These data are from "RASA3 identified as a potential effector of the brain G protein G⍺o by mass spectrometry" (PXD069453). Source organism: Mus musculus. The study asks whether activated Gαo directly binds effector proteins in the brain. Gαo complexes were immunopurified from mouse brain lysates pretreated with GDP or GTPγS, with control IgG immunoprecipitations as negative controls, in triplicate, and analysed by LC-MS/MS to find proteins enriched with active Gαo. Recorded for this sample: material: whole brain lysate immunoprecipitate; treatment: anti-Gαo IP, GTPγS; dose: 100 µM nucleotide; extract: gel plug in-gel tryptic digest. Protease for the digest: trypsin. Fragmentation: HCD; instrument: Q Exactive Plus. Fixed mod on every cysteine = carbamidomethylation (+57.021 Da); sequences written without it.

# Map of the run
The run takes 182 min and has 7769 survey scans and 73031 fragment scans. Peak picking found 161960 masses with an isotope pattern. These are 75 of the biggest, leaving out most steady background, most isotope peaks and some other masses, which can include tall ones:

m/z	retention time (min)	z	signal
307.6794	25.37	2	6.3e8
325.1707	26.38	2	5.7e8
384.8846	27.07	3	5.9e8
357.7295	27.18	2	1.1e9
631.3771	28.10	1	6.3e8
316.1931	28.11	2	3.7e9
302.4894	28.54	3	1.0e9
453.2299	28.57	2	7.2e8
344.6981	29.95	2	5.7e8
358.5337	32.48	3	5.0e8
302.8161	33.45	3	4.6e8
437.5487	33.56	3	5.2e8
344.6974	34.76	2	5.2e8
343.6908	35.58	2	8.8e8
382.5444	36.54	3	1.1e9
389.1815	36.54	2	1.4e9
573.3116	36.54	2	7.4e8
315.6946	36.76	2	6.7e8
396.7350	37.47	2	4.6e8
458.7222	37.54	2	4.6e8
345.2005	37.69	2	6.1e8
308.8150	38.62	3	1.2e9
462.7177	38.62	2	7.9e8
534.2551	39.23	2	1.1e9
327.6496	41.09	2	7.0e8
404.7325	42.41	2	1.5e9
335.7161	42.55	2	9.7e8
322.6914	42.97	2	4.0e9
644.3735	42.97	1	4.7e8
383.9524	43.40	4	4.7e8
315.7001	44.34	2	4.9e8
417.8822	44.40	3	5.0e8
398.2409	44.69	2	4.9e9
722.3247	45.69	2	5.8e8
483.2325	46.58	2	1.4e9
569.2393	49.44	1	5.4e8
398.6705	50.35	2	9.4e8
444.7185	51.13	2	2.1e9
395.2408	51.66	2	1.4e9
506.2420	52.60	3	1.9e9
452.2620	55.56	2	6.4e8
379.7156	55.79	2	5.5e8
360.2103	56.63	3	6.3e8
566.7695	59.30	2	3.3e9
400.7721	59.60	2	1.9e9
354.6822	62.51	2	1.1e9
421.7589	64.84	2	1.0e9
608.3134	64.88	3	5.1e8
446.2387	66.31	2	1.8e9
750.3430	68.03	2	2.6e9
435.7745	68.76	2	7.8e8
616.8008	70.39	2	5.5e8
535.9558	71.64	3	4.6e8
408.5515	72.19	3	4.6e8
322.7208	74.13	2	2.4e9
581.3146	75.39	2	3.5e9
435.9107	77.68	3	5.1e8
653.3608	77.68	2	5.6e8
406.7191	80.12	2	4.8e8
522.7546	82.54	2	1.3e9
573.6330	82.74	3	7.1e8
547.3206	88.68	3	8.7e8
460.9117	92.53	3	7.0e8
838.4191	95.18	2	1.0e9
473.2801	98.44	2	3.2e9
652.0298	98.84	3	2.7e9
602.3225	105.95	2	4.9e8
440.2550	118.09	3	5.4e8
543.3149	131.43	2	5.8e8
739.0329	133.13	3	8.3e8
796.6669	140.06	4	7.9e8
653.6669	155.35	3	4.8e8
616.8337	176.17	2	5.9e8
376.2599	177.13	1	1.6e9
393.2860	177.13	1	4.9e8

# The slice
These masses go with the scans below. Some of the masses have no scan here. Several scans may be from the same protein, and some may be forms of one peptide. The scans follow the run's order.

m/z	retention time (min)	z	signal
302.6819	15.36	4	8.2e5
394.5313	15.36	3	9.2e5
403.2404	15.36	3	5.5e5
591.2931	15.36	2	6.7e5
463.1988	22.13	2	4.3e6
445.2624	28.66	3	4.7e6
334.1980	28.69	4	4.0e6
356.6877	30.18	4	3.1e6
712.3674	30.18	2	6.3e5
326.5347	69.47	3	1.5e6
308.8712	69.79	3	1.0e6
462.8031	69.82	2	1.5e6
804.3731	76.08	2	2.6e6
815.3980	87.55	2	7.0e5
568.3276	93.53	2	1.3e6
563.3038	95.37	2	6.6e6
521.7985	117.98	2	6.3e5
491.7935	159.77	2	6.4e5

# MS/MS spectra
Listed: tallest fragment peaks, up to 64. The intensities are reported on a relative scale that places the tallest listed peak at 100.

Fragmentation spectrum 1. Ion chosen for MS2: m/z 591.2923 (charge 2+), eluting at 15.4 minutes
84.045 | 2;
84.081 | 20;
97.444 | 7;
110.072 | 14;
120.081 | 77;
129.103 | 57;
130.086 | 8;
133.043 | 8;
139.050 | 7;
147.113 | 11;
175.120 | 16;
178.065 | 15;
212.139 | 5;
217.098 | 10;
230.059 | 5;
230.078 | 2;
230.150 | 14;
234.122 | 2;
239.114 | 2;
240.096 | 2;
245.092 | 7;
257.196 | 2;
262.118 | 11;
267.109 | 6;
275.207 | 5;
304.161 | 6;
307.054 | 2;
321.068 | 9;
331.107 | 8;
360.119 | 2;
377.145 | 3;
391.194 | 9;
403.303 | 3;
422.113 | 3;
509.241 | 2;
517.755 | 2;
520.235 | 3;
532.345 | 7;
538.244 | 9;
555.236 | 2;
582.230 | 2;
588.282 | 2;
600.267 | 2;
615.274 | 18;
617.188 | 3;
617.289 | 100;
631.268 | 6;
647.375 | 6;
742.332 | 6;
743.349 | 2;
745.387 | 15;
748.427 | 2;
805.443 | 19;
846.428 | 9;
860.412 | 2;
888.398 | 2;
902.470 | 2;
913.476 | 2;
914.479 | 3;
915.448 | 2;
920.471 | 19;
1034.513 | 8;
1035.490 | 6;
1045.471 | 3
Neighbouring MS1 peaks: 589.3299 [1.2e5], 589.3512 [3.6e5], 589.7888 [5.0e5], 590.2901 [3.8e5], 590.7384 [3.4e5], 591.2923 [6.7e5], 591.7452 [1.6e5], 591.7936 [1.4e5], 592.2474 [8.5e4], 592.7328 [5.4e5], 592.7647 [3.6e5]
Hits:
- FNDGTDEKKK | 0.99
Protein: ATP synthase F(1) complex subunit alpha, mitochondrial (Atp5f1a, Q03265)
Fragment ions: 147.113 -> y1 | 275.207 -> y2 | 403.303 -> y3 | 532.345 -> y4 | 647.375 -> y5 | 748.427 -> y6 | 805.443 -> y7 | 920.471 -> y8 | 1034.513 -> y9 | 517.755 -> y9++ | 262.118 -> b2 | 377.145 -> b3 | 1035.490 -> b9 | 129.103 -> y1-H2O | 130.086 -> y1-NH3 | 257.196 -> y2-H2O | 902.470 -> y8-H2O | 245.092 -> b2-NH3 | 360.119 -> b3-NH3 | 509.241 -> b9-H2O++ | 234.122 -> a2 | 84.045 -> imm. E-H2O | 84.081 -> imm. K-NH3 | 120.081 -> imm. F

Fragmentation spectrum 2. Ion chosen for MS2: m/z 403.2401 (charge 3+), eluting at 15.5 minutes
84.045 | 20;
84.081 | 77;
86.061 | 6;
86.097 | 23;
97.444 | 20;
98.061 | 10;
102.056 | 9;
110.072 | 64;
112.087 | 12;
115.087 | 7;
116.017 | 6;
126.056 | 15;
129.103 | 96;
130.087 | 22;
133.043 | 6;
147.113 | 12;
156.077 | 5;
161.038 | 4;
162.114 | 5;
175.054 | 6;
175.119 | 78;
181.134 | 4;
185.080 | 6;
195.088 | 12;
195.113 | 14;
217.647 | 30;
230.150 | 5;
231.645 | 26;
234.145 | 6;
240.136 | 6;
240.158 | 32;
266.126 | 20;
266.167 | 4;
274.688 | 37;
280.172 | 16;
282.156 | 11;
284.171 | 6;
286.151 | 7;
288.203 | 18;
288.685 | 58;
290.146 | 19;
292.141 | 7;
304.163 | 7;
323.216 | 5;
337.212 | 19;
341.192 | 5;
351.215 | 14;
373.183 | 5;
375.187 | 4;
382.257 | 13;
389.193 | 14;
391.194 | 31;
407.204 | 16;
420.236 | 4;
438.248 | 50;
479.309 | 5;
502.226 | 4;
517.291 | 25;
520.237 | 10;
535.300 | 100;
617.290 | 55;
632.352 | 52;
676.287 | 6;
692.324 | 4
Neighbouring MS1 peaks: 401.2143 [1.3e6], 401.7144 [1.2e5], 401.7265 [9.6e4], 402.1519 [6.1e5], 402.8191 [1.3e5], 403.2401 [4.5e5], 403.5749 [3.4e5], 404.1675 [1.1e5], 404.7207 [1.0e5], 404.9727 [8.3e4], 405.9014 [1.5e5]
Hits:
- KRPPPPPPGHK | 0.99
Protein: Arf-GAP with SH3 domain, ANK repeat and PH domain-containing protein 1 (Asap1, Q9QWY8)
Fragment ions: 147.113 -> y1 | 284.171 -> y2 | 341.192 -> y3 | 438.248 -> y4 | 535.300 -> y5 | 632.352 -> y6 | 382.257 -> b3 | 479.309 -> b4 | 240.158 -> b4++ | 288.685 -> b5++ | 337.212 -> b6++ | 129.103 -> y1-H2O | 130.087 -> y1-NH3 | 420.236 -> y4-H2O | 231.645 -> b4-NH3++ | 280.172 -> b5-NH3++ | 292.141 -> PGH internal | 351.215 -> RPP internal | 389.193 -> PPGH internal | 84.081 -> imm. K-NH3 | 110.072 -> imm. H | 112.087 -> imm. R-NH3

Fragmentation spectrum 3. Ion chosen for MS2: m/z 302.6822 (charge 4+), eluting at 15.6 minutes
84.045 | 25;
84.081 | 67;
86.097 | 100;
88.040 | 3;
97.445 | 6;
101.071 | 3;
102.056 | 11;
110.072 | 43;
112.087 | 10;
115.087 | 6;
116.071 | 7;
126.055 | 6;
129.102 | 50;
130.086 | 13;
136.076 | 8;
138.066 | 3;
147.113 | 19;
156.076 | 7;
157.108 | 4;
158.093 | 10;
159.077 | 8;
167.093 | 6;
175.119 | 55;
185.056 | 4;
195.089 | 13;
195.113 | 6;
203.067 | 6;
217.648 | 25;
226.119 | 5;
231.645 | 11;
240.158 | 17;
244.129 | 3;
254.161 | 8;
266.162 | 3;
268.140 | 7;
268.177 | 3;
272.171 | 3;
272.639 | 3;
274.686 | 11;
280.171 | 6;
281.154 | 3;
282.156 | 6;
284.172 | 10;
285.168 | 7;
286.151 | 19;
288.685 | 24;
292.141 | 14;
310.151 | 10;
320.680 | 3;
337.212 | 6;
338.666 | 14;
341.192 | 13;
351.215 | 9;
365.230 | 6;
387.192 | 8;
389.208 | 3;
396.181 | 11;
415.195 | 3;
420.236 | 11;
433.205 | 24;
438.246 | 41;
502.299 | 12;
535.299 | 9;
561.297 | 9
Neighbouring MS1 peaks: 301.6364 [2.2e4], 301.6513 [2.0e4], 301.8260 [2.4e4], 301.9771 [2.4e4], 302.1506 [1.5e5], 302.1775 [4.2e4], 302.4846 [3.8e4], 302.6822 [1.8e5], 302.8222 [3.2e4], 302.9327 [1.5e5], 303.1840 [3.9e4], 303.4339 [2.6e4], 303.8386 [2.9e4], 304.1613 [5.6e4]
Same neutral mass as scan 2, in a different charge state and at about the same time. Recurring here: that scan's b4++, b5++, b6++, y1, y2, y3, y4 and y5.
Hits:
- KRPPPPPPGHK | 0.99
Protein: Arf-GAP with SH3 domain, ANK repeat and PH domain-containing protein 1 (Asap1, Q9QWY8)
Fragment ions: 147.113 -> y1 | 284.172 -> y2 | 341.192 -> y3 | 438.246 -> y4 | 535.299 -> y5 | 240.158 -> b4++ | 288.685 -> b5++ | 337.212 -> b6++ | 129.102 -> y1-H2O | 130.086 -> y1-NH3 | 266.162 -> y2-H2O | 420.236 -> y4-H2O | 268.177 -> b2-NH3 | 365.230 -> b3-NH3 | 231.645 -> b4-NH3++ | 280.171 -> b5-NH3++ | 292.141 -> PGH internal | 351.215 -> RPP internal | 84.081 -> imm. K-NH3 | 110.072 -> imm. H | 112.087 -> imm. R-NH3

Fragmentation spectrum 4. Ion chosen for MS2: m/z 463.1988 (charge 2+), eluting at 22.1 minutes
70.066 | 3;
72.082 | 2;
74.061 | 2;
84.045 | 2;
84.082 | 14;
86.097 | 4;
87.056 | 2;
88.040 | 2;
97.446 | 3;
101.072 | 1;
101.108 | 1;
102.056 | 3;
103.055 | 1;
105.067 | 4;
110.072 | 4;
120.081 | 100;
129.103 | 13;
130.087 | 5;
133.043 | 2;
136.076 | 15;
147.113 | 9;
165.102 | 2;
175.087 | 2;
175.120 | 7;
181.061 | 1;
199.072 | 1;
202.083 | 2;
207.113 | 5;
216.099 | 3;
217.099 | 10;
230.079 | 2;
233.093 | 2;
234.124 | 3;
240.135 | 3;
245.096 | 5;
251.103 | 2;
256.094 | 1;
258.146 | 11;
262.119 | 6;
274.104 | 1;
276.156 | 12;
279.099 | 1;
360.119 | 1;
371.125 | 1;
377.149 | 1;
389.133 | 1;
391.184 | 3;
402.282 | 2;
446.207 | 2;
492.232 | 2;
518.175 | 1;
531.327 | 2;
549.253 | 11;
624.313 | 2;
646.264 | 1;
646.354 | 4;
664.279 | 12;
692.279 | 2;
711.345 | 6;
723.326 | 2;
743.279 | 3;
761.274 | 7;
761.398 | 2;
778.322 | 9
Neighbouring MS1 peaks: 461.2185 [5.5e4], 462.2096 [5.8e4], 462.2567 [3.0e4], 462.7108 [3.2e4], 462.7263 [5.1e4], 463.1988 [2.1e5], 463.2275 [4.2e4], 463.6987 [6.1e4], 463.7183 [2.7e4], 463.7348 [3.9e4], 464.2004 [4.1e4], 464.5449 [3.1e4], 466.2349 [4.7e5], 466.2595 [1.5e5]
Compared with scan 1, this peptide measures about 256.19 Da lighter. The peaks in common include that scan's b2, b3 and y1. Moved by the same mass: scan 1's y4 to 276.156 (y2 here), y5 to 391.184 (y3 here), y6 to 492.232 (y4 here), y7 to 549.253 (y5 here), y8 to 664.279 (y6 here).
Hits:
- FNDGTDEK | 0.99
Protein: ATP synthase F(1) complex subunit alpha, mitochondrial (Atp5f1a, Q03265)
Fragment ions: 147.113 -> y1 | 276.156 -> y2 | 391.184 -> y3 | 492.232 -> y4 | 549.253 -> y5 | 664.279 -> y6 | 778.322 -> y7 | 262.119 -> b2 | 377.149 -> b3 | 129.103 -> y1-H2O | 130.087 -> y1-NH3 | 258.146 -> y2-H2O | 646.264 -> y6-H2O | 245.096 -> b2-NH3 | 360.119 -> b3-NH3 | 761.274 -> b7-H2O | 234.124 -> a2 | 202.083 -> ND-CO internal | 230.079 -> ND internal | 256.094 -> DGT-H2O internal | 274.104 -> DGT internal | 389.133 -> DGTD internal | 74.061 -> imm. T | 84.045 -> imm. E-H2O | 84.082 -> imm. K-NH3 | 87.056 -> imm. N | 88.040 -> imm. D | 101.108 -> imm. K | 102.056 -> imm. E | 120.081 -> imm. F

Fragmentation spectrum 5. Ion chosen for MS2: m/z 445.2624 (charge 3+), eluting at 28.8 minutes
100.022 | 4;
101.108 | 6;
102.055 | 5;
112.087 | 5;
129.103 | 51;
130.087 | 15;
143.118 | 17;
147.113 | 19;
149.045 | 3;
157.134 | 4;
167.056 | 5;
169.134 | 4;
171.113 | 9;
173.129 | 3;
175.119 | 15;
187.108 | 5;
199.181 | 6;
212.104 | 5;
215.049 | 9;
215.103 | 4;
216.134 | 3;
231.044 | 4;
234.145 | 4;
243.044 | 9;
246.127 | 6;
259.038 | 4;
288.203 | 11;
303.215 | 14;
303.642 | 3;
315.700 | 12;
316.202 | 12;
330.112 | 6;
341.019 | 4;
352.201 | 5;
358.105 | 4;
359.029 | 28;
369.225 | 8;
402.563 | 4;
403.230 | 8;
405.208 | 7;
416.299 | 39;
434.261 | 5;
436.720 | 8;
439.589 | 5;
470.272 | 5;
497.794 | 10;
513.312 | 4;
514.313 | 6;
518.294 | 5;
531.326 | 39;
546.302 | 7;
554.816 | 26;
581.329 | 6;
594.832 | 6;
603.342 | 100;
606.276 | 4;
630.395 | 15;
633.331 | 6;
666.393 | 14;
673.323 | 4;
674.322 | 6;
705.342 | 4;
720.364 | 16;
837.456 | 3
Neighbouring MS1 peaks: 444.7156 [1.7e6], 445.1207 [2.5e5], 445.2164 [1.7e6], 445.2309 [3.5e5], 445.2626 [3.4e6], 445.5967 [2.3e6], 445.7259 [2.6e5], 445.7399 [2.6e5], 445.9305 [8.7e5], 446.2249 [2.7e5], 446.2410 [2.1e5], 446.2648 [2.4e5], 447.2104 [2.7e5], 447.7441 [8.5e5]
Hits:
- KPNATRPVTPPR | 0.99
Protein: Serine/threonine-protein phosphatase PP1-gamma catalytic subunit (Ppp1cc, P63087)
Fragment ions: 175.119 -> y1 | 369.225 -> y3 | 470.272 -> y4 | 666.393 -> y6 | 497.794 -> y9++ | 554.816 -> y10++ | 603.342 -> y11++ | 402.563 -> y11+++ | 352.201 -> y3-NH3 | 546.302 -> y10-NH3++ | 594.832 -> y11-NH3++ | 101.108 -> a1 | 439.589 -> parent-NH3+++ | 112.087 -> imm. R-NH3

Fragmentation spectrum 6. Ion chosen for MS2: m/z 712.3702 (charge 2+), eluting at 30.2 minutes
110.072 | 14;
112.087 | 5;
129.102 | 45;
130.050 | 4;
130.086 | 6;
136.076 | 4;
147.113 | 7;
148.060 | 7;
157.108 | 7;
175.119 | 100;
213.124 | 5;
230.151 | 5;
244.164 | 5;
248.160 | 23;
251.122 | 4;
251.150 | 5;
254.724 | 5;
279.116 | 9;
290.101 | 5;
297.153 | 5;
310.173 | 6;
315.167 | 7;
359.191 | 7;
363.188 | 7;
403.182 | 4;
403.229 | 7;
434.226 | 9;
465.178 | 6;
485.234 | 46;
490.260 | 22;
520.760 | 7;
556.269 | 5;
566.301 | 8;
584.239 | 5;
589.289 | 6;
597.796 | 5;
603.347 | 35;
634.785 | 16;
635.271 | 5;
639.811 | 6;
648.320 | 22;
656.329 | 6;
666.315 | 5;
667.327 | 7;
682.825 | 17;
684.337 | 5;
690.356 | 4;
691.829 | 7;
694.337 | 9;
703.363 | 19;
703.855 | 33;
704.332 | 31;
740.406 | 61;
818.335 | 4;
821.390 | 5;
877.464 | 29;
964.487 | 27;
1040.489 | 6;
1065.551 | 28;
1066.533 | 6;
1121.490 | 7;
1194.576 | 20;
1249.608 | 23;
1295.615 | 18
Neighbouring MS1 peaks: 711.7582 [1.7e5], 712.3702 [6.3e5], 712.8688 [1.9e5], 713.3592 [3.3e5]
Hits:
- KTETSHHLSLDR | 0.99
Protein: Arf-GAP with SH3 domain, ANK repeat and PH domain-containing protein 1 (Asap1, Q9QWY8)
Fragment ions: 175.119 -> y1 | 403.229 -> y3 | 490.260 -> y4 | 603.347 -> y5 | 740.406 -> y6 | 877.464 -> y7 | 964.487 -> y8 | 1065.551 -> y9 | 1194.576 -> y10 | 597.796 -> y10++ | 1295.615 -> y11 | 648.320 -> y11++ | 230.151 -> b2 | 359.191 -> b3 | 684.337 -> b6 | 821.390 -> b7 | 1249.608 -> b11 | 157.108 -> y1-H2O | 589.289 -> y10-NH3++ | 639.811 -> y11-NH3++ | 213.124 -> b2-NH3 | 666.315 -> b6-H2O | 703.363 -> parent-H2O++ | 703.855 -> parent-NH3++ | 251.150 -> HL internal | 110.072 -> imm. H | 112.087 -> imm. R-NH3

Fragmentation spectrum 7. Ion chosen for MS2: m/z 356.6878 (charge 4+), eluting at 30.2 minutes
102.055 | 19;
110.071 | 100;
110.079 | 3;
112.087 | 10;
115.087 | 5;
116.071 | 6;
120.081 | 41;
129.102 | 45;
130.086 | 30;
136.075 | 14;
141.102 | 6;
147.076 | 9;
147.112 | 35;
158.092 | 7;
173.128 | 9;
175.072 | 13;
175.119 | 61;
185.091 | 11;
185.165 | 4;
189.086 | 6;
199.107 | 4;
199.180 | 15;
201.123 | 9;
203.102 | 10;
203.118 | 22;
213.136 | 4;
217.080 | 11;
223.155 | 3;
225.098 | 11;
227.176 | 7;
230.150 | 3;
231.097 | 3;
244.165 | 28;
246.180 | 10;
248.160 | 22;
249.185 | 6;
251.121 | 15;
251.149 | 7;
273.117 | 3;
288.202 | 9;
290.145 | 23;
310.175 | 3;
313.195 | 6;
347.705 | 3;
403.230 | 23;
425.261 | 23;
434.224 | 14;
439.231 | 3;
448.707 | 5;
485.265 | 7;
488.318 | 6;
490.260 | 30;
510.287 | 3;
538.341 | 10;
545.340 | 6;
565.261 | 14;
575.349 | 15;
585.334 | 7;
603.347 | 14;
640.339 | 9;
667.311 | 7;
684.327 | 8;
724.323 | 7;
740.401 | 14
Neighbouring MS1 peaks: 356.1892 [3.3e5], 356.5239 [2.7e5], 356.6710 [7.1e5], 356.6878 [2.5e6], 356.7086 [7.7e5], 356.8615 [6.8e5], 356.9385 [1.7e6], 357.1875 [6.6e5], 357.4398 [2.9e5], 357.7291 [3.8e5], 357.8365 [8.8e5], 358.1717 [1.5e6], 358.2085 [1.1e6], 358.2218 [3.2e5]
Same neutral mass as scan 6, at another charge and at about the same time. Recurring here: that scan's b2, b6, y1, y3, y4, y5 and y6.
Hits:
- KTETSHHLSLDR | 0.99
Protein: Arf-GAP with SH3 domain, ANK repeat and PH domain-containing protein 1 (Asap1, Q9QWY8)
Fragment ions: 175.119 -> y1 | 290.145 -> y2 | 403.230 -> y3 | 490.260 -> y4 | 603.347 -> y5 | 740.401 -> y6 | 439.231 -> y7++ | 230.150 -> b2 | 684.327 -> b6 | 158.092 -> y1-NH3 | 273.117 -> y2-NH3 | 585.334 -> y5-H2O | 667.311 -> b6-NH3 | 102.055 -> imm. E | 110.071 -> imm. H | 112.087 -> imm. R-NH3

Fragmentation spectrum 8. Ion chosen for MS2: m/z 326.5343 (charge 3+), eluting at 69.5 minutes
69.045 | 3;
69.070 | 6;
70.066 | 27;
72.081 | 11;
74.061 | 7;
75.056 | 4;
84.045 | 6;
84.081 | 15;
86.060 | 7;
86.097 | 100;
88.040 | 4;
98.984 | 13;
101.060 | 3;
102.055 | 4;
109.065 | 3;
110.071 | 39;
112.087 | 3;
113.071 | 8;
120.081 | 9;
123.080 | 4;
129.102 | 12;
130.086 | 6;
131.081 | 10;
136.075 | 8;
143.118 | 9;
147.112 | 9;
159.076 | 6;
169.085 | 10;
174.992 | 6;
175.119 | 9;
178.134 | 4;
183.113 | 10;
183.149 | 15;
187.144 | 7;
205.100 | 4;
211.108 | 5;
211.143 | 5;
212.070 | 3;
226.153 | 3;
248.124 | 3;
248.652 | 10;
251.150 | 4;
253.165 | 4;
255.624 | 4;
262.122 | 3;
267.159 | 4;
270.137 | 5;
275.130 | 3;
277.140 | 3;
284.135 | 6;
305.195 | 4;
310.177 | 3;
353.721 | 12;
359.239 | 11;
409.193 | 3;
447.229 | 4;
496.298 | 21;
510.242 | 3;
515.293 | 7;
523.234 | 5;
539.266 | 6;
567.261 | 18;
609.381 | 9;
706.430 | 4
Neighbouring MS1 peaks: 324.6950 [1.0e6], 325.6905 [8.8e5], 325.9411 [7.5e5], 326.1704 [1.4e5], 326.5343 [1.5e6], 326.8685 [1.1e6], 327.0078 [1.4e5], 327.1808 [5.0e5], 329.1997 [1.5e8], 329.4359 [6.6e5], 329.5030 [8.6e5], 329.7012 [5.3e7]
Hits:
- GTLPLHALR | 0.99
Protein: Protein shisa-7 (Shisa7, Q8C3Q5)
Fragment ions: 175.119 -> y1 | 359.239 -> y3 | 496.298 -> y4 | 248.652 -> y4++ | 609.381 -> y5 | 305.195 -> y5++ | 706.430 -> y6 | 353.721 -> y6++ | 159.076 -> b2 | 310.177 -> b6++ | 131.081 -> a2 | 183.149 -> LP-CO internal | 211.143 -> LP internal | 251.150 -> LH internal | 70.066 -> imm. P | 74.061 -> imm. T | 86.097 -> imm. L/I | 110.071 -> imm. H | 112.087 -> imm. R-NH3

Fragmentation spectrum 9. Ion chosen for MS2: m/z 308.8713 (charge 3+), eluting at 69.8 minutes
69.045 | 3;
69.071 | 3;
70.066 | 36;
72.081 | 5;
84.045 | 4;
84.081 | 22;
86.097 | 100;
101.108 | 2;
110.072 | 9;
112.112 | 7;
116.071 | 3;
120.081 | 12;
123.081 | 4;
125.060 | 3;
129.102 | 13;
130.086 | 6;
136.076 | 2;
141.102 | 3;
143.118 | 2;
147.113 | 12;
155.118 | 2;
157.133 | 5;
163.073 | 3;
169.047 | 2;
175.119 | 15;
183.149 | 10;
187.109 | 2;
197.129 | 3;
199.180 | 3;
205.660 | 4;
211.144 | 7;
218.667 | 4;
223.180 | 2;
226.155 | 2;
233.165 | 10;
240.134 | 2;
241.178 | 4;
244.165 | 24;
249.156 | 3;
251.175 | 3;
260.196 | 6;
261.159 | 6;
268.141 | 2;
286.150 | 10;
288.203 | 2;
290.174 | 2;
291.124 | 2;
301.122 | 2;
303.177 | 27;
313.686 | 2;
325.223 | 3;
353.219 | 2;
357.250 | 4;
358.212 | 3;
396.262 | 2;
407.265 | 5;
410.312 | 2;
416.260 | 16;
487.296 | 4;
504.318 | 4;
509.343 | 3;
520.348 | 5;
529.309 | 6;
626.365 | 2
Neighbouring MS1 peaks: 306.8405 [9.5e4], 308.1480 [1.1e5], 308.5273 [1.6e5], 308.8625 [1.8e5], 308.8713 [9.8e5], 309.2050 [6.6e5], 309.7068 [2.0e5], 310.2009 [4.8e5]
Hits:
- KPVLALQR | 0.99
Protein: DNA ligase 3 (Lig3, P97386)
Fragment ions: 175.119 -> y1 | 303.177 -> y2 | 416.260 -> y3 | 487.296 -> y4 | 226.155 -> b2 | 325.223 -> b3 | 509.343 -> b5 | 286.150 -> y2-NH3 | 211.144 -> b4-NH3++ | 101.108 -> a1 | 197.129 -> PV internal | 70.066 -> imm. P | 72.081 -> imm. V | 84.045 -> imm. Q-NH3 | 84.081 -> imm. K-NH3 | 86.097 -> imm. L/I

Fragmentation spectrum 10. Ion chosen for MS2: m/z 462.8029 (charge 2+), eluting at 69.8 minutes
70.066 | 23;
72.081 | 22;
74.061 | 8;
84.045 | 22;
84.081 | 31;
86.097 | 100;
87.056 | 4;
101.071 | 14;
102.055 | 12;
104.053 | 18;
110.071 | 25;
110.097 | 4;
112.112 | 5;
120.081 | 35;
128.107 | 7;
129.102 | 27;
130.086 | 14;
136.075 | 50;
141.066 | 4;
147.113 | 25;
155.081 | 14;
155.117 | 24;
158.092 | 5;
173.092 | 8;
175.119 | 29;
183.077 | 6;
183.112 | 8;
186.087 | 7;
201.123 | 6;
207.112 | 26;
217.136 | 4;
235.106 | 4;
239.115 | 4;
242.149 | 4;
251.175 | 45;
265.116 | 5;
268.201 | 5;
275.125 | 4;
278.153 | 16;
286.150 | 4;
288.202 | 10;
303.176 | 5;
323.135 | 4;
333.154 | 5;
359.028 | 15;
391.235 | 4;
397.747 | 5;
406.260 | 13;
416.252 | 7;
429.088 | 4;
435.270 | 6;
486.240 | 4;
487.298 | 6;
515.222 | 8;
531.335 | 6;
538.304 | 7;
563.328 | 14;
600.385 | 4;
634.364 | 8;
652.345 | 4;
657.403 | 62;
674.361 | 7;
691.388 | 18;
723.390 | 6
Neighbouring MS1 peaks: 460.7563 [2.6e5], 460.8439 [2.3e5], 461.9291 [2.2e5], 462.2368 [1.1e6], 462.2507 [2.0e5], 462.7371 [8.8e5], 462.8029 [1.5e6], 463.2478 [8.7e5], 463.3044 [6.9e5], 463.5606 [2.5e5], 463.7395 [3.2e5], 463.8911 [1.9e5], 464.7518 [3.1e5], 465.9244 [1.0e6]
The same neutral mass as scan 9, in a different charge state and at about the same time. The peaks in common include that scan's y1, y2 and y4.
Hits:
- KPVLALQR | 0.95
Protein: DNA ligase 3 (Lig3, P97386)
Fragment ions: 175.119 -> y1 | 303.176 -> y2 | 487.298 -> y4 | 600.385 -> y5 | 158.092 -> y1-NH3 | 286.150 -> y2-NH3 | 70.066 -> imm. P | 72.081 -> imm. V | 84.045 -> imm. Q-NH3 | 84.081 -> imm. K-NH3 | 86.097 -> imm. L/I | 101.071 -> imm. Q

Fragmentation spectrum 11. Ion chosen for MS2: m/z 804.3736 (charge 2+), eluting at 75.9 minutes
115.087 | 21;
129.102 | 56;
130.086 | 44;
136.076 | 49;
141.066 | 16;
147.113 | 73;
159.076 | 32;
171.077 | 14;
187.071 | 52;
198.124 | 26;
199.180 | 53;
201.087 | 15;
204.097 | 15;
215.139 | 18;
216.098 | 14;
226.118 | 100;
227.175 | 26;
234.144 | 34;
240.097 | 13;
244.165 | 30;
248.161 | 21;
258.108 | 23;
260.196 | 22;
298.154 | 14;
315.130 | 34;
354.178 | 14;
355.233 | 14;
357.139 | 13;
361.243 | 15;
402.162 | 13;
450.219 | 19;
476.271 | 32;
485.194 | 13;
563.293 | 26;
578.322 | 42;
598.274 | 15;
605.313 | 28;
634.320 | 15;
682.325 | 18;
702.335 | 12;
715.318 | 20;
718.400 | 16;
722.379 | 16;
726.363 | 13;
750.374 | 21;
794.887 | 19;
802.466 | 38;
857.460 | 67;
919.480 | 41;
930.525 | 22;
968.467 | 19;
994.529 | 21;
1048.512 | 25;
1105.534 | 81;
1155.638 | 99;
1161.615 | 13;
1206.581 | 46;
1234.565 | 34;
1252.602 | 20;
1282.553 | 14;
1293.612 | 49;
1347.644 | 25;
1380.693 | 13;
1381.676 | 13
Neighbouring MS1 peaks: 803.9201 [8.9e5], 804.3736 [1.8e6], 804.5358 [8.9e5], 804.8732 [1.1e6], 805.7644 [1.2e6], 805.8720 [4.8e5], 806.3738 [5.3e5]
Hits:
- GEQSTGENSLEDLTK | 0.99
Protein: Arf-GAP with SH3 domain, ANK repeat and PH domain-containing protein 1 (Asap1, Q9QWY8)
Fragment ions: 147.113 -> y1 | 248.161 -> y2 | 361.243 -> y3 | 476.271 -> y4 | 605.313 -> y5 | 718.400 -> y6 | 919.480 -> y8 | 1048.512 -> y9 | 1105.534 -> y10 | 1206.581 -> y11 | 1293.612 -> y12 | 187.071 -> b2 | 315.130 -> b3 | 402.162 -> b4 | 129.102 -> y1-H2O | 130.086 -> y1-NH3 | 702.335 -> y13-H2O++ | 485.194 -> b5-H2O | 159.076 -> a2

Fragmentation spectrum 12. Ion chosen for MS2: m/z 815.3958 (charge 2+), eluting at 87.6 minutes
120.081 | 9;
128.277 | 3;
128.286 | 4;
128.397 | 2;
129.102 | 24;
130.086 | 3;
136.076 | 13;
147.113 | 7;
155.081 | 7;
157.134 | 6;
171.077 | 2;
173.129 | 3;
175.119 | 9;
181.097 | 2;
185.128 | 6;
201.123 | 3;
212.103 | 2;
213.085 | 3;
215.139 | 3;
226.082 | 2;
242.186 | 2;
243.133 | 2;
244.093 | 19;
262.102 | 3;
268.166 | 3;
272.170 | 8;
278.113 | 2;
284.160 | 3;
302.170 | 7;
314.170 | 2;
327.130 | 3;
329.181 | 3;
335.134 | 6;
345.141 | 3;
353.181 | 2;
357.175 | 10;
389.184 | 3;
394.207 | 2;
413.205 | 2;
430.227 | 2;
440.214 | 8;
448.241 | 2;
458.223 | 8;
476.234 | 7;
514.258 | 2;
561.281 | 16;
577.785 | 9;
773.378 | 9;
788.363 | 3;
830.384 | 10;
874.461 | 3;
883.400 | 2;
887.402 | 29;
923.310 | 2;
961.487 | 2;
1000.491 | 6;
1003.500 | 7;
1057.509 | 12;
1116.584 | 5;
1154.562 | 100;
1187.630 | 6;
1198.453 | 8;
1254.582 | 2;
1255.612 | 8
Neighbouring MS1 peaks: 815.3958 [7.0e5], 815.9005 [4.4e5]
Hits:
- SSSLTPGLGGPDSMAPR | 0.99
Protein: Protein shisa-7 (Shisa7, Q8C3Q5)
Fragment ions: 175.119 -> y1 | 272.170 -> y2 | 561.281 -> y5 | 830.384 -> y8 | 887.402 -> y9 | 1000.491 -> y10 | 1057.509 -> y11 | 1154.562 -> y12 | 577.785 -> y12++ | 1255.612 -> y13 | 262.102 -> b3 | 476.234 -> b5 | 244.093 -> b3-H2O | 357.175 -> b4-H2O | 458.223 -> b5-H2O | 448.241 -> a5 | 155.081 -> PG internal | 173.129 -> SL-CO internal | 201.123 -> SL internal | 212.103 -> GGP internal | 213.085 -> PD internal | 215.139 -> LT internal | 268.166 -> PGL internal | 284.160 -> SLT-H2O internal | 302.170 -> SLT internal | 327.130 -> GGPD internal

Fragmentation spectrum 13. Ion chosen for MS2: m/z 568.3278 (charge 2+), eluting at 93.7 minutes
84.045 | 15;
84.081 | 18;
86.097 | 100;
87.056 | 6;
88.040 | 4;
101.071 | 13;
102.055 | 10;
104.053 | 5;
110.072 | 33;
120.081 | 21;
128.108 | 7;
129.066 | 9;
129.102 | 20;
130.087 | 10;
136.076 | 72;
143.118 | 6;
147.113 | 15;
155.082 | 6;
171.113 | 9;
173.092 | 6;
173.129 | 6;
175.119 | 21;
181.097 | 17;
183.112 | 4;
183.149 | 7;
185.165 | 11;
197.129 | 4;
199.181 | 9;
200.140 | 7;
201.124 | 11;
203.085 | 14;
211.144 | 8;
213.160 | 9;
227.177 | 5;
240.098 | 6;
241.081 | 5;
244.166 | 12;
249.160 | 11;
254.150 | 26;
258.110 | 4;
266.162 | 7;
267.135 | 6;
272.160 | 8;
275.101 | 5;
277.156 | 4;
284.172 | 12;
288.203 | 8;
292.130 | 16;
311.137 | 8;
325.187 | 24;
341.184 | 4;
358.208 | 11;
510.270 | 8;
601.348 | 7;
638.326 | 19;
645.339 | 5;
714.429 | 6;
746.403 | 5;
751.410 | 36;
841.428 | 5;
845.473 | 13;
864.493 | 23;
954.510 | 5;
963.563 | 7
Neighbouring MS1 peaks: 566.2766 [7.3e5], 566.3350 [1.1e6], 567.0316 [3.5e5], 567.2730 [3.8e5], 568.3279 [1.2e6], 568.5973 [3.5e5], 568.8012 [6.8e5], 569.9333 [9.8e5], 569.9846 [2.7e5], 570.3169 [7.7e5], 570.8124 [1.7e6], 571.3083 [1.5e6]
Hits:
- ATVIIQSFTR | 0.99
Protein: Unconventional myosin-Vb (Myo5b, P21271)
Fragment ions: 175.119 -> y1 | 510.270 -> y4 | 638.326 -> y5 | 751.410 -> y6 | 864.493 -> y7 | 963.563 -> y8 | 173.092 -> b2 | 272.160 -> b3 | 155.082 -> b2-H2O | 254.150 -> b3-H2O | 244.166 -> a3 | 84.045 -> imm. Q-NH3 | 86.097 -> imm. L/I | 101.071 -> imm. Q | 120.081 -> imm. F

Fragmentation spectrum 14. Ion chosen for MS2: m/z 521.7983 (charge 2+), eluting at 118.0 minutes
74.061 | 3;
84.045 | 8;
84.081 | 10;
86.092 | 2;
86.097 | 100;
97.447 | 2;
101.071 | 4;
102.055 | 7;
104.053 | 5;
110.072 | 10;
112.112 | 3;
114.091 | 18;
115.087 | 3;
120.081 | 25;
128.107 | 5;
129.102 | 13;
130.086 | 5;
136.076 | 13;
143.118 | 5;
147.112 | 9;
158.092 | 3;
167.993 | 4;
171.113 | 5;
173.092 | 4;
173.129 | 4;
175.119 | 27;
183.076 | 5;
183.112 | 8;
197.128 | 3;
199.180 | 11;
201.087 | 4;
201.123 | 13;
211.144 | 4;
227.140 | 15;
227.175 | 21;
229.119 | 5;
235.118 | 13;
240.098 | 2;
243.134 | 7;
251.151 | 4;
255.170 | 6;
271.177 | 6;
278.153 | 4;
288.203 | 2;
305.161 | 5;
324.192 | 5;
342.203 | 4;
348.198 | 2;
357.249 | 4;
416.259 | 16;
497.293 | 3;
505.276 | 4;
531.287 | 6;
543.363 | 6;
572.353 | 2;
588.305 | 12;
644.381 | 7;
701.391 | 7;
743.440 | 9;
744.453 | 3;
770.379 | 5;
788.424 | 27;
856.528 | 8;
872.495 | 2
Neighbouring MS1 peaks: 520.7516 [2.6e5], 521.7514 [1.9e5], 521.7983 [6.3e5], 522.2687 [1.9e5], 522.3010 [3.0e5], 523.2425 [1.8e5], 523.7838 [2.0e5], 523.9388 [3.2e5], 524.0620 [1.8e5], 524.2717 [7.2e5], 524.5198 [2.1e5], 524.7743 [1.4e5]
Hits:
- (+42.01)-VLSIGDGIAR | 0.85
- another sequence or form | 0.15
Protein: ATP synthase F(1) complex subunit alpha, mitochondrial (Atp5f1a, Q03265)
Fragment ions: 175.119 -> y1 | 416.259 -> y4 | 531.287 -> y5 | 588.305 -> y6 | 701.391 -> y7 | 788.424 -> y8 | 255.170 -> b2 | 342.203 -> b3 | 158.092 -> y1-NH3 | 324.192 -> b3-H2O | 114.091 -> a1 | 227.175 -> a2 | 143.118 -> IG-CO internal | 171.113 -> IG internal | 173.129 -> LS-CO internal | 183.112 -> LS-H2O internal | 201.123 -> LS internal | 86.097 -> imm. L/I

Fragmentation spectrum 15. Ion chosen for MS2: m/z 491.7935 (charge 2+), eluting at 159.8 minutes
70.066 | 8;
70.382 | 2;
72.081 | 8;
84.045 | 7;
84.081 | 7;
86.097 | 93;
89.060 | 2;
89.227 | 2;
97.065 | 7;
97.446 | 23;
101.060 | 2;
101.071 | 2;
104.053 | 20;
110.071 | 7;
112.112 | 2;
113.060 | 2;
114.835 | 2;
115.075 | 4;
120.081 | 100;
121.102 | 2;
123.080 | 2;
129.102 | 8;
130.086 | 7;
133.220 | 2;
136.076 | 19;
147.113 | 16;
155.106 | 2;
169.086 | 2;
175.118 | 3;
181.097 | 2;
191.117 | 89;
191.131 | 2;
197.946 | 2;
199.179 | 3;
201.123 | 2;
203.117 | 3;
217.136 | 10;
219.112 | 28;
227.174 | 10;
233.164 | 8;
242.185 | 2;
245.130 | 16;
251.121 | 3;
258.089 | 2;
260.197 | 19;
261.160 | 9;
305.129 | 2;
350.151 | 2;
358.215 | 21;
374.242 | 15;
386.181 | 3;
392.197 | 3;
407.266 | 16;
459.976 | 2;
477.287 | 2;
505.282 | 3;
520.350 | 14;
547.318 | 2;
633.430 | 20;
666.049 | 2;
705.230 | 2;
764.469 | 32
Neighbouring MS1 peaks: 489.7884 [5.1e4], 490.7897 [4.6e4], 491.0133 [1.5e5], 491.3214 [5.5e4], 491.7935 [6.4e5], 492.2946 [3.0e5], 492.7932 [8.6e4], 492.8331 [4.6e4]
Hits:
- AFMLLFLK | 0.99
Protein: Neurobeachin (Nbea, Q9EPN1)
Fragment ions: 147.113 -> y1 | 260.197 -> y2 | 407.266 -> y3 | 520.350 -> y4 | 633.430 -> y5 | 764.469 -> y6 | 219.112 -> b2 | 350.151 -> b3 | 129.102 -> y1-H2O | 130.086 -> y1-NH3 | 242.185 -> y2-H2O | 191.117 -> a2 | 199.179 -> LL-CO internal | 217.136 -> ML-CO internal | 227.174 -> LL internal | 233.164 -> LF-CO internal | 245.130 -> ML internal | 261.160 -> LF internal | 358.215 -> MLL internal | 374.242 -> LLF internal | 392.197 -> FML internal | 505.282 -> FMLL internal | 84.081 -> imm. K-NH3 | 86.097 -> imm. L/I | 104.053 -> imm. M | 120.081 -> imm. F

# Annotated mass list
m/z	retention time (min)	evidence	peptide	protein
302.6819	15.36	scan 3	KRPPPPPPGHK	Asap1
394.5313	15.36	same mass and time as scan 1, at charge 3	FNDGTDEKKK	Atp5f1a
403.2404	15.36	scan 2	KRPPPPPPGHK	Asap1
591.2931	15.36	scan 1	FNDGTDEKKK	Atp5f1a
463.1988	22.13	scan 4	FNDGTDEK	Atp5f1a
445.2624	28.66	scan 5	KPNATRPVTPPR	Ppp1cc
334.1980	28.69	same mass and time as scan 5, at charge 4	KPNATRPVTPPR	Ppp1cc
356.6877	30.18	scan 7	KTETSHHLSLDR	Asap1
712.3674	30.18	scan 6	KTETSHHLSLDR	Asap1
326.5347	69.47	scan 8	GTLPLHALR	Shisa7
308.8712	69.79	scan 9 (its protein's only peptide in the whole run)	KPVLALQR	Lig3 (rests on one peptide)
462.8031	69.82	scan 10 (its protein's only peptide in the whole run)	KPVLALQR	Lig3 (rests on one peptide)
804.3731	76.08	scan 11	GEQSTGENSLEDLTK	Asap1
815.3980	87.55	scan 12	SSSLTPGLGGPDSMAPR	Shisa7
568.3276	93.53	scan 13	ATVIIQSFTR	Myo5b
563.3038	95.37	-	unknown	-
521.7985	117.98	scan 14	(+42.01)-VLSIGDGIAR	Atp5f1a
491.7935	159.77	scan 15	AFMLLFLK	Nbea

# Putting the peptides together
- Scans 1, 4 and 14: 3 peptides of ATP synthase F(1) complex subunit alpha, mitochondrial (Atp5f1a, Q03265). These scans cover residues 74-83 and 232-241 of its 553 residues.
- Scans 2, 3, 6, 7 and 11: 3 peptides of Arf-GAP with SH3 domain, ANK repeat and PH domain-containing protein 1 (Asap1, Q9QWY8). These scans cover residues 440-454, 840-850 and 920-931 of its 1147 residues.
- Scans 8 and 12: 2 peptides of Protein shisa-7 (Shisa7, Q8C3Q5). These scans cover residues 248-264 and 365-373 of its 558 residues.